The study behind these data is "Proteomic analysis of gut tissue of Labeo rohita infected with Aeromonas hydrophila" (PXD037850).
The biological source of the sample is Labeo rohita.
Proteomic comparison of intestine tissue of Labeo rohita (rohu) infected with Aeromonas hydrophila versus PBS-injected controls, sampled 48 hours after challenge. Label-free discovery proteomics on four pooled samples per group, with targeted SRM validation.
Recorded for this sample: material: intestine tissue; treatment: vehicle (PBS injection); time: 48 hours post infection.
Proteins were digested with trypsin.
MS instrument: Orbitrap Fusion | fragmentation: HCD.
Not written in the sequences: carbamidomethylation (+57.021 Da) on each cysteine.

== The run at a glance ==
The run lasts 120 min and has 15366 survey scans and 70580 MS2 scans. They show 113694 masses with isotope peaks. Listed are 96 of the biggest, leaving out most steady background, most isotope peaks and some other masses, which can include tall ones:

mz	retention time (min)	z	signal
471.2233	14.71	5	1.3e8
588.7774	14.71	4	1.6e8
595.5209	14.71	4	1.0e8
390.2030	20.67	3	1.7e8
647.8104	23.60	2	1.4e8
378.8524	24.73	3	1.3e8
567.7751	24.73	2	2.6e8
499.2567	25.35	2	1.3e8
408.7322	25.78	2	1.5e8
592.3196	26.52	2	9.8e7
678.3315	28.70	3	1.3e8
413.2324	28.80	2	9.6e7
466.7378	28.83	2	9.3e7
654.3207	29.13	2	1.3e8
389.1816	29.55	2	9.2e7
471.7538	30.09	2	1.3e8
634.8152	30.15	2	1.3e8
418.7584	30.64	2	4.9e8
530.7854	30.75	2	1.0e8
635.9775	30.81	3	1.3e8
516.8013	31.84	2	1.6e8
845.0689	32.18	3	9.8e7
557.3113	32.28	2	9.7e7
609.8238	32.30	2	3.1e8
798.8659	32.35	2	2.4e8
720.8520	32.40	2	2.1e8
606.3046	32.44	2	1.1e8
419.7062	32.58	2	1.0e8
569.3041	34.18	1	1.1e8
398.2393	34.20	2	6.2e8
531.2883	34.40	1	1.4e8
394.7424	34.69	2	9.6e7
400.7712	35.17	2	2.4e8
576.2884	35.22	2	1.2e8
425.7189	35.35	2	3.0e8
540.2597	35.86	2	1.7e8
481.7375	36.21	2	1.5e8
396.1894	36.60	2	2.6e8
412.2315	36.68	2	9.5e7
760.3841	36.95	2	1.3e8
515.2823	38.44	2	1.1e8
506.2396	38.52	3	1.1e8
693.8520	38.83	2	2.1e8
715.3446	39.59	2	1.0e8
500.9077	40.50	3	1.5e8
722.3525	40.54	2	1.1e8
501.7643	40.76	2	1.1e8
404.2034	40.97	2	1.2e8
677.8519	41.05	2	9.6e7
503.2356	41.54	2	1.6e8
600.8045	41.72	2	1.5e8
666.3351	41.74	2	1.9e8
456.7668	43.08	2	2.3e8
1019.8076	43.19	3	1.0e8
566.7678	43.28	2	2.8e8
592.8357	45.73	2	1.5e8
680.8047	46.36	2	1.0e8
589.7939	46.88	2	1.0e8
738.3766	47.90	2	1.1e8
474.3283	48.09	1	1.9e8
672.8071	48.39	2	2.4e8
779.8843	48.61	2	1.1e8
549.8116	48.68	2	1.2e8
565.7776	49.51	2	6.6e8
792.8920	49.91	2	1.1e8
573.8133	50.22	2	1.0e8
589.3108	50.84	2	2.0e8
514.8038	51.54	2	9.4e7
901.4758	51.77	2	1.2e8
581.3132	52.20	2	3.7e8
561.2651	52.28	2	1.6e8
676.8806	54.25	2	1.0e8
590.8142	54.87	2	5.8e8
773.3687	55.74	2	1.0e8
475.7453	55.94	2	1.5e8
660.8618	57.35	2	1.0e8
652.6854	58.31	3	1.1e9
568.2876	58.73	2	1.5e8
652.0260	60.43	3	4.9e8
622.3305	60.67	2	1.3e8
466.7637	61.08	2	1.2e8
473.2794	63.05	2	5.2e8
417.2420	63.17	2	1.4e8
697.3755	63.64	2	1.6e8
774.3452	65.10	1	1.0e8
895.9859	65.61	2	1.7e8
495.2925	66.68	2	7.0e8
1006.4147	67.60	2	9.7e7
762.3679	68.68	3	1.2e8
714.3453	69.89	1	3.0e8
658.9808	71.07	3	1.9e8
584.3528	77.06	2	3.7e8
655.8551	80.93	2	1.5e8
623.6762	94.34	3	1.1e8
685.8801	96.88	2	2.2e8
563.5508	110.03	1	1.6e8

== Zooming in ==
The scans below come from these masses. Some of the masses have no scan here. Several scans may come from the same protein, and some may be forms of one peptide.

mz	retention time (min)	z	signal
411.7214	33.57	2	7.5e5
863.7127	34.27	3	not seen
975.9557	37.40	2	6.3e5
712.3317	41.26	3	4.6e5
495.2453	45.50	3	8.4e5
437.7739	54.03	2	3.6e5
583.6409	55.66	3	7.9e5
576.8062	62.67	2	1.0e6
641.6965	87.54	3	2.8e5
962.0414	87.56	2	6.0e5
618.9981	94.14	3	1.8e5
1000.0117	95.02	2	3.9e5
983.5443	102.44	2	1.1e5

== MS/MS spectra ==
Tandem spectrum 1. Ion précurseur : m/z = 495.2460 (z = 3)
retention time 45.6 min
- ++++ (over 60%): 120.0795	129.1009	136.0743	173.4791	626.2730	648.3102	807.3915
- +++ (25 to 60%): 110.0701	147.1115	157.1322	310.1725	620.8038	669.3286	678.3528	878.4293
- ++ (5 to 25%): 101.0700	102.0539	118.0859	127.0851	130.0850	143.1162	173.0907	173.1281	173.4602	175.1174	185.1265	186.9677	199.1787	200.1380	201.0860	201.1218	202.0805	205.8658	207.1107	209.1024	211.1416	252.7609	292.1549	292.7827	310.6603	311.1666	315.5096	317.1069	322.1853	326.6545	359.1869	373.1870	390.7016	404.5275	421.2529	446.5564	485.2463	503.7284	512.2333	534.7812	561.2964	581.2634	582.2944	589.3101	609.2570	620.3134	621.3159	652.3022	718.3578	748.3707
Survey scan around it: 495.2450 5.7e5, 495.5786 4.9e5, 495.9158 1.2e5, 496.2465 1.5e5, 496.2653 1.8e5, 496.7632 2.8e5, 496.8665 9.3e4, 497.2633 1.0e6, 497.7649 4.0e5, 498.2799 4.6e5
Candidates:
1. LAHYYPINSDYK (confident, 99%)
Source protein: Anion exchange protein (ROHU_010127, A0A498M442)
Peak labels: 136.0743 = imm(Y); 129.1009 = y1-18; 626.2730 = y5; 648.3102 = b5; 147.1115 = y1; 310.1725 = y2; 157.1322 = a2; 110.0701 = imm(H); 185.1265 = b2; 620.3134 = a5; 130.0850 = y1-17; 322.1853 = b3; 512.2333 = y4; 485.2463 = b4; 317.1069 = internal-NSD; 373.1870 = b6^2

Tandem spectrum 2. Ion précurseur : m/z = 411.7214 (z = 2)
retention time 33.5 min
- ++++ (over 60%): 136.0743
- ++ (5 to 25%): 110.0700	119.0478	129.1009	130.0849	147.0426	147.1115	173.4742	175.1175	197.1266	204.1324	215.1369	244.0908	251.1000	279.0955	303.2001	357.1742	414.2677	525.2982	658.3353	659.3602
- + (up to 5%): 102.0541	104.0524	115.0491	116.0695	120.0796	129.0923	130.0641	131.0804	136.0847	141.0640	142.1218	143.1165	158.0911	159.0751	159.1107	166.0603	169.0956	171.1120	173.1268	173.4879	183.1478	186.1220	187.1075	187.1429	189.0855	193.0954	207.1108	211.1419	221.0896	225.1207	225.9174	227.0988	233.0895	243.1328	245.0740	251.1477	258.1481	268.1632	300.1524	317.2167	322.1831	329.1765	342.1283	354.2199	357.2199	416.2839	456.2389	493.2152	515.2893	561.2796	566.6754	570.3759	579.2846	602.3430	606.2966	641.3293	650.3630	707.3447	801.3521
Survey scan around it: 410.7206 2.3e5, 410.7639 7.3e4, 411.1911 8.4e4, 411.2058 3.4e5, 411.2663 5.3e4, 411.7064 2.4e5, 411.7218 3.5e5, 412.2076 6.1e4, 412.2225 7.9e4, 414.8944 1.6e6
Candidates:
1. YGGELVGK (confident, 99%)
Source protein: Anion exchange protein (ROHU_010127, A0A498M442)
Peak labels: 136.0743 = imm(Y); 204.1324 = y2; 659.3602 = y7; 129.1009 = y1-18; 147.1115 = y1; 244.0908 = internal-GGE; 303.2001 = y3; 357.1742 = internal-GGEL; 215.1369 = internal-EL-28; 130.0849 = y1-17; 186.1220 = y2-18; 602.3430 = y6; 221.0896 = b2; 193.0954 = a2; 300.1524 = internal-GEL; 102.0541 = imm(E); 416.2839 = y4; 243.1328 = internal-EL; 115.0491 = internal-GG; 225.1207 = internal-EL-18; 187.1075 = y2-17

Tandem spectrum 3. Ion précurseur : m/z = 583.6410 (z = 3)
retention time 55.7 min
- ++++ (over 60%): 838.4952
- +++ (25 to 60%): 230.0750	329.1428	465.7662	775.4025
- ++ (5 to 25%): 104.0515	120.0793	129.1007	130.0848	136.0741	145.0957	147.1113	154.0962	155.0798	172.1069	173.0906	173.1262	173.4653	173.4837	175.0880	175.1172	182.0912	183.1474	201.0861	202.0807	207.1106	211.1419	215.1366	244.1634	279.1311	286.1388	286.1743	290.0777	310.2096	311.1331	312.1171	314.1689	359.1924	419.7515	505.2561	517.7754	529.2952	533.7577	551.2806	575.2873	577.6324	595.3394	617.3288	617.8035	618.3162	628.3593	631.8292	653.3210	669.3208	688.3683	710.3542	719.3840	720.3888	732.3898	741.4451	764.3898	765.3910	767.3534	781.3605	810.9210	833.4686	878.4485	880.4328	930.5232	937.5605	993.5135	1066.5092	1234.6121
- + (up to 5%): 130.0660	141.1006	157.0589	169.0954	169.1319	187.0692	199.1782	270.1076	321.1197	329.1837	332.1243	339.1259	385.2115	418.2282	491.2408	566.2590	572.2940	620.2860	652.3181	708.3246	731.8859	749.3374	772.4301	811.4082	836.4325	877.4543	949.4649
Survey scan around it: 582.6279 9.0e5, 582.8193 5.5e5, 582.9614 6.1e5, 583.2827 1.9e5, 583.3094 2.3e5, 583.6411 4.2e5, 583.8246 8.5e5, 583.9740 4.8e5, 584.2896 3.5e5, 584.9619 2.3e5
Candidates:
1. QASSLIDRPAPYFQR (confident, 99%)
Source protein: Band 2 isoform X3 (ROHU_035537, A0A498LCY6)
Peak labels: 775.4025 = y13^2; 577.6324 = precursor-18^3; 631.8292 = y10^2; 136.0741 = imm(Y); 120.0793 = imm(F); 688.3683 = y11^2; 878.4485 = y7; 175.1172 = y1; 517.7754 = y8^2; 575.2873 = y9^2; 810.9210 = y14^2; 710.3542 = y5; 182.0912 = b2-18; 172.1069 = a2; 270.1076 = b3-17; 731.8859 = y12^2

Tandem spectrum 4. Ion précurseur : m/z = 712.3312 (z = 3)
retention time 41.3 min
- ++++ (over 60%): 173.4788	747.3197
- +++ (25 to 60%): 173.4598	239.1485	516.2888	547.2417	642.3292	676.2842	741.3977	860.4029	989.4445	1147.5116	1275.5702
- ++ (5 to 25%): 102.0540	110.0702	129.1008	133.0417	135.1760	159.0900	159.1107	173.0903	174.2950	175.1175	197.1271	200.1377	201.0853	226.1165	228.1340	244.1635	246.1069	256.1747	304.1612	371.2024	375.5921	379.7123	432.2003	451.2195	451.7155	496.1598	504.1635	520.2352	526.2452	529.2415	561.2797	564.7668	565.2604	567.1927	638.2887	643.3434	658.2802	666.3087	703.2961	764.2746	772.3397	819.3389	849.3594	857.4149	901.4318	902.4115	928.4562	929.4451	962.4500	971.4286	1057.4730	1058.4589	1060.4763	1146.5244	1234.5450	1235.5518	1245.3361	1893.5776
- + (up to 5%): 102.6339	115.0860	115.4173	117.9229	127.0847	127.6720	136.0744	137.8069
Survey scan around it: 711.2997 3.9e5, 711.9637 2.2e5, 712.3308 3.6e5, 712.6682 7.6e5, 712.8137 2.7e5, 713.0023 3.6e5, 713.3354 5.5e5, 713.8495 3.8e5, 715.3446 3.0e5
Candidates:
1. VRPYPQCSSAELAENEER (confident, 99%)
Source protein: Phospholipid phosphatase 2 (H4Q32_000327, A0ABQ8LI69)
Peak labels: 747.3197 = y6; 676.2842 = y5; 989.4445 = y8; 860.4029 = y7; 516.2888 = b4; 547.2417 = y4; 741.3977 = b6; 1275.5702 = b11; 1147.5116 = y10; 239.1485 = b2-17; 1060.4763 = y9; 175.1175 = y1; 256.1747 = b2; 133.0417 = imm(C(cam)); 1146.5244 = b10; 564.7668 = b10-18^2; 638.2887 = b11^2; 226.1165 = internal-PQ; 371.2024 = b6^2; 451.2195 = b7^2; 1057.4730 = b9-18; 1235.5518 = y11 M+1; 201.0853 = internal-AE; 1234.5450 = y11; 971.4286 = b8-17; 304.1612 = y2; 901.4318 = b7; 658.2802 = y5-18; 1058.4589 = b9-17; 173.0903 = internal-AE-28; 102.0540 = imm(E); 246.1069 = internal-SSA; 136.0744 = imm(Y)

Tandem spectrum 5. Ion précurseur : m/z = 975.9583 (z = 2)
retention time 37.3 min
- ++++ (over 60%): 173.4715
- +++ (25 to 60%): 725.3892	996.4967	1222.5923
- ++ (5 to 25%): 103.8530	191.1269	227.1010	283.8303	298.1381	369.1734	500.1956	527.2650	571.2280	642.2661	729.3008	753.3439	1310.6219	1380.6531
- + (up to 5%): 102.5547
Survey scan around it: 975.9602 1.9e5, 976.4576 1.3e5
Candidates:
1. SDPEAAASPEPSSPPAAGGQK (fairly confident, 90%)
Source protein: Band 2 isoform X3 (ROHU_035537, A0A498LCY6)
Peak labels: 1222.5923 = y13; 996.4967 = y11; 725.3892 = y8; 729.3008 = b8; 571.2280 = b6; 642.2661 = b7; 298.1381 = internal-PEA; 1380.6531 = y15; 369.1734 = internal-PEAA; 227.1010 = internal-PE; 500.1956 = b5; 753.3439 = y17-17^2

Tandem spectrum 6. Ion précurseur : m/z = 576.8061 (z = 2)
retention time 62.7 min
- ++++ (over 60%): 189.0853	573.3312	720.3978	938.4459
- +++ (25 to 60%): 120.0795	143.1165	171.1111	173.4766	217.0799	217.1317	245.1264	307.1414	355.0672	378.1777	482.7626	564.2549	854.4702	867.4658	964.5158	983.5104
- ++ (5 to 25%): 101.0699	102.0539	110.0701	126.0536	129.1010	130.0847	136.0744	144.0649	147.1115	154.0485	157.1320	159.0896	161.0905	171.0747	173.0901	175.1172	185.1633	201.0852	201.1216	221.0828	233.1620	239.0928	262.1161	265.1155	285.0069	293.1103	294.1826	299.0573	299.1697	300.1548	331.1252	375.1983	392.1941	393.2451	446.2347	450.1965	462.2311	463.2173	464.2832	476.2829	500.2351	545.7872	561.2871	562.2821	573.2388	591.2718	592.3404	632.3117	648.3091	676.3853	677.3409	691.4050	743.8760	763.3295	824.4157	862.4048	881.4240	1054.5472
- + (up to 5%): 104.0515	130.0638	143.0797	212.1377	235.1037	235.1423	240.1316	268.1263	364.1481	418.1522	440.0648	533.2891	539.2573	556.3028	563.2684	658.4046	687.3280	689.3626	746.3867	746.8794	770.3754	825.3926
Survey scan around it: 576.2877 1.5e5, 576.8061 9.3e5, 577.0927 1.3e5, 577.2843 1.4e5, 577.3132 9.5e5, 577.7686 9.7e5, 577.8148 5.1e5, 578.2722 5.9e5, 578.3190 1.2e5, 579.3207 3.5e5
Candidates:
1. TSPFFPTTVR (confident, 99%)
Source protein: Anion exchange protein (ROHU_010127, A0A498M442)
Peak labels: 573.3312 = y5; 189.0853 = b2; 720.3978 = y6; 867.4658 = y7; 482.7626 = y8^2; 964.5158 = y8; 120.0795 = imm(F); 392.1941 = internal-PFF; 161.0905 = a2; 171.0747 = b2-18; 175.1172 = y1; 476.2829 = y4; 556.3028 = y5-17; 268.1263 = b3-18
Probable co-eluting peptide: VAEYVQAVFK/2 at m/z 577.31, with 147.1115 = y1; 171.1111 = b2; 300.1548 = b3; 393.2451 = y3; 463.2173 = b4; 464.2832 = y4; 562.2821 = b5; 592.3404 = y5; 691.4050 = y6; 854.4702 = y7; 983.5104 = y8; 1054.5472 = y9

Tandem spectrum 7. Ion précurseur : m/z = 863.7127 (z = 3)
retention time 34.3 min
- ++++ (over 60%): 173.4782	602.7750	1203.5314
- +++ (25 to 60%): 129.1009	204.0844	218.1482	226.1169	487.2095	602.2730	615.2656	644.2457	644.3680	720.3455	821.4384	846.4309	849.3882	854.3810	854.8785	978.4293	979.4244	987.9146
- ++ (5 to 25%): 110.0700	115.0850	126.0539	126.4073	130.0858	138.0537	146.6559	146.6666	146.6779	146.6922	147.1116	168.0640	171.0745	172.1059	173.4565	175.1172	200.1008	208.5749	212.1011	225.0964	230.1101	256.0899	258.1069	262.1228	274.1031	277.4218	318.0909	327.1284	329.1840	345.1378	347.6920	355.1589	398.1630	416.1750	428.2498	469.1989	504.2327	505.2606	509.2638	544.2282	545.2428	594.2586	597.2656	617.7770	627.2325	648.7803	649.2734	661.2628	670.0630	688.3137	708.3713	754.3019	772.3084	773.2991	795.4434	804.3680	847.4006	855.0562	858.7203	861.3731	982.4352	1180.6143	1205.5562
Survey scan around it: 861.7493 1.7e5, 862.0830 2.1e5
Candidates:
1. AADSAAQPASASDDQPQEESQSAEAK (fairly confident, 90%)
Source protein: Band 2 isoform X3 (ROHU_035537, A0A498LCY6)
Peak labels: 1203.5314 = y11; 602.7750 = y11^2 M+1; 602.2730 = y11^2; 979.4244 = y9 M+1; 615.2656 = b7; 978.4293 = y9; 487.2095 = b6; 129.1009 = y1-18; 720.3455 = y7; 987.9146 = y19^2; 849.3882 = y8; 218.1482 = y2; 398.1630 = b5-18; 416.1750 = b5; 345.1378 = b4; 505.2606 = y5; 469.1989 = b6-18; 147.1116 = y1; 258.1069 = b3; 355.1589 = internal-PQE; 318.0909 = internal-SDD; 256.0899 = internal-ADS-18; 327.1284 = b4-18; 274.1031 = internal-ADS; 115.0850 = a2; 130.0858 = y1-17; 230.1101 = a3

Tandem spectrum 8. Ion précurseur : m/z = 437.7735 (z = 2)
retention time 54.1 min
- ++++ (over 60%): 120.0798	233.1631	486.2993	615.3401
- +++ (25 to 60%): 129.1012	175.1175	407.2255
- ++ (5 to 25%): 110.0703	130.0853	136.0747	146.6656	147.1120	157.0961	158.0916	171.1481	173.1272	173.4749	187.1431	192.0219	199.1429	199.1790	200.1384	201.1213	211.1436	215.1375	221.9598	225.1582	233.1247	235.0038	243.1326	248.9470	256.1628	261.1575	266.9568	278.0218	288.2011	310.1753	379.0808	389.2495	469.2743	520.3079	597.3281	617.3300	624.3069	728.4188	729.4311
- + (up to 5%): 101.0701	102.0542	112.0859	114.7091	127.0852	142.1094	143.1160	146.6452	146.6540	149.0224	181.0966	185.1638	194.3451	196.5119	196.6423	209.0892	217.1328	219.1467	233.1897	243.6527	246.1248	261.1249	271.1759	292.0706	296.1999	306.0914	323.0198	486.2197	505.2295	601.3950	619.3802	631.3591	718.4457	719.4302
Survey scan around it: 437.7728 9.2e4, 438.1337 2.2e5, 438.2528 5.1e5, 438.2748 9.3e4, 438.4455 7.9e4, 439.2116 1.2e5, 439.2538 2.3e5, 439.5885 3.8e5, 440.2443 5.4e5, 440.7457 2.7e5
Candidates:
1. GVVVIPYK (confident, 99%)
Source protein: Sodium calcium exchanger 1-like isoform X1 (ROHU_020678, A0A498MX85)
Peak labels: 129.1012 = a2; 407.2255 = y3; 728.4188 = b7; 157.0961 = b2; 147.1120 = y1; 136.0747 = imm(Y); 520.3079 = y4; 310.1753 = y2; 130.0853 = y1-17; 256.1628 = b3; 718.4457 = y6; 619.3802 = y5

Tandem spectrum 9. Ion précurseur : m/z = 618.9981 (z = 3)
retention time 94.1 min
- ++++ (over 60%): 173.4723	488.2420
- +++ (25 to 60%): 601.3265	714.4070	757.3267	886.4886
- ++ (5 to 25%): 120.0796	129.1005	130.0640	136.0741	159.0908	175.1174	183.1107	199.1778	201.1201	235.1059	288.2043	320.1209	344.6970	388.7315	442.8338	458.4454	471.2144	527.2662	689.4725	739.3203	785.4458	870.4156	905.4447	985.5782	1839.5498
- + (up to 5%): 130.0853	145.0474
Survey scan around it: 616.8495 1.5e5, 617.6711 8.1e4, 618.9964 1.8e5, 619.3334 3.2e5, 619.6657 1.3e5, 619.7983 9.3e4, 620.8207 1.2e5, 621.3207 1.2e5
Candidates:
1. LDQEAEALVTAILPSER (confident, 99%)
Source protein: Serine/threonine-protein phosphatase 2A activator (ROHU_030702, A0A498LRM8)
Peak labels: 488.2420 = y4; 714.4070 = y6; 886.4886 = y8; 601.3265 = y5; 757.3267 = b7; 785.4458 = y7; 175.1174 = y1; 870.4156 = b8; 471.2144 = y4-17; 739.3203 = b7-18; 201.1201 = a2

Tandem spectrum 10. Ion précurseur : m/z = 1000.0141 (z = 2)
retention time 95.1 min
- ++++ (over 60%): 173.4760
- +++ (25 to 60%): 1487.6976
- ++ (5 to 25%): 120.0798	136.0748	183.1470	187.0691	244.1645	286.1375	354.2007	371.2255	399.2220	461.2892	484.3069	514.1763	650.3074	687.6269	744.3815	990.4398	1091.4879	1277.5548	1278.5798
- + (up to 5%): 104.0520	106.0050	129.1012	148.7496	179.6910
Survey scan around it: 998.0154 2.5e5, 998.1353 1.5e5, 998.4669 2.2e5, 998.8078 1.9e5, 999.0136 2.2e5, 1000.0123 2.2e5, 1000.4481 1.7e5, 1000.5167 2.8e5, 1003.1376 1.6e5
Candidates:
1. EGVILPIWTPENPSFGDK (fairly confident, 90%)
Source protein: Sodium calcium exchanger 1-like isoform X1 (ROHU_020678, A0A498MX85)
Peak labels: 1487.6976 = y13; 990.4398 = y9; 399.2220 = b4; 286.1375 = b3; 371.2255 = a4; 1277.5548 = y11; 650.3074 = y6; 1091.4879 = y10; 187.0691 = b2; 120.0798 = imm(F); 129.1012 = y1-18

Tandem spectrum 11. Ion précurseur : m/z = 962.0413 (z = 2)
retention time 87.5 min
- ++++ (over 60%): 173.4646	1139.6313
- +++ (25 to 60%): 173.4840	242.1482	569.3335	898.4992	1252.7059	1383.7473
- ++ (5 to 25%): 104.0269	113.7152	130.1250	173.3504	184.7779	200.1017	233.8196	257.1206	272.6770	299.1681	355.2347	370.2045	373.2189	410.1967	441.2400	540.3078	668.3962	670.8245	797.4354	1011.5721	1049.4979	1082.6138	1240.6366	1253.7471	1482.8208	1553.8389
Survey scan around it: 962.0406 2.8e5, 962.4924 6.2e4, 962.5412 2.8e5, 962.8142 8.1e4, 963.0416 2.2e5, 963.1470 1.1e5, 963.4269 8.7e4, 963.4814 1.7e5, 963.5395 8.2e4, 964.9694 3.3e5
Candidates:
1. LQQAVMLGALTEVPVPTR (confident, 99%)
Source protein: Anion exchange protein (ROHU_010127, A0A498M442)
Peak labels: 1139.6313 = y11; 1383.7473 = y13; 569.3335 = y5; 1252.7059 = y12; 898.4992 = y8; 242.1482 = b2; 1482.8208 = y14; 540.3078 = b5; 668.3962 = y6; 299.1681 = internal-QAV; 1011.5721 = y9; 373.2189 = y3; 441.2400 = b4; 370.2045 = b3; 1553.8389 = y15; 797.4354 = y7; 1082.6138 = y10; 200.1017 = internal-QA; 257.1206 = internal-QQ

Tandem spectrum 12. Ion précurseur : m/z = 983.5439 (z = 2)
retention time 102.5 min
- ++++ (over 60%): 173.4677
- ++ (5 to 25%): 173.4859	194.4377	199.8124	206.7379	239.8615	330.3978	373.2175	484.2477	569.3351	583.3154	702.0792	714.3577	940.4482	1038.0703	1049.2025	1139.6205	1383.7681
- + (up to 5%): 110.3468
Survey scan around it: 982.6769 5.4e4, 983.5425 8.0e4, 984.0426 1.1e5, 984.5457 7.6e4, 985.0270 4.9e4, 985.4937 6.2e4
Candidates:
1. (+43.01)-LQQAVMLGALTEVPVPTR (doubtful, 35%)
Source protein: Anion exchange protein (ROHU_010127, A0A498M442), if the peptide is right
Peak labels: 1139.6205 = y11; 484.2477 = b4; 1383.7681 = y13; 583.3154 = b5; 714.3577 = b6; 569.3351 = y5; 373.2175 = y3

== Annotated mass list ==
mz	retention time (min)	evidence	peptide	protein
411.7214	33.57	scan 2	YGGELVGK	Anion exchange protein (A0A498M442)
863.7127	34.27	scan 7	AADSAAQPASASDDQPQEESQSAEAK	Band 2 isoform X3 (A0A498LCY6)
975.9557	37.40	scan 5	SDPEAAASPEPSSPPAAGGQK	Band 2 isoform X3 (A0A498LCY6)
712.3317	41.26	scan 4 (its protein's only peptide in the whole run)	VRPYPQCSSAELAENEER	Phospholipid phosphatase 2 (A0ABQ8LI69) (rests on one peptide)
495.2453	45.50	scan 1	LAHYYPINSDYK	Anion exchange protein (A0A498M442)
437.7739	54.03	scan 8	GVVVIPYK	Sodium calcium exchanger 1-like isoform X1 (A0A498MX85)
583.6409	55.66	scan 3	QASSLIDRPAPYFQR	Band 2 isoform X3 (A0A498LCY6)
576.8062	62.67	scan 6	TSPFFPTTVR	Anion exchange protein (A0A498M442)
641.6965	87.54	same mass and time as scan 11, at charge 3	LQQAVMLGALTEVPVPTR	Anion exchange protein (A0A498M442)
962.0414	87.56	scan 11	LQQAVMLGALTEVPVPTR	Anion exchange protein (A0A498M442)
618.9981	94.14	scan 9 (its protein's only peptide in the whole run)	LDQEAEALVTAILPSER	Serine/threonine-protein phosphatase 2A activator (A0A498LRM8) (rests on one peptide)
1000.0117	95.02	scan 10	EGVILPIWTPENPSFGDK	Sodium calcium exchanger 1-like isoform X1 (A0A498MX85)
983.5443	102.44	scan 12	(+43.01)-LQQAVMLGALTEVPVPTR (only a guess)	Anion exchange protein (A0A498M442), if the peptide is right

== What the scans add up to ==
- Scans 1, 2, 6 and 11: 4 peptides of Anion exchange protein (ROHU_010127, A0A498M442). These scans cover residues 286-303, 588-599, 656-663 and 694-703 of its 1019 residues. Scan 12 may belong here too.
- Scans 3, 5 and 7: 3 peptides of Band 2 isoform X3 (ROHU_035537, A0A498LCY6). These scans cover residues 60-106 and 583-597 of its 848 residues.
- Scans 8 and 10: 2 peptides of Sodium calcium exchanger 1-like isoform X1 (ROHU_020678, A0A498MX85). These scans cover residues 79-96 and 589-596 of its 1020 residues.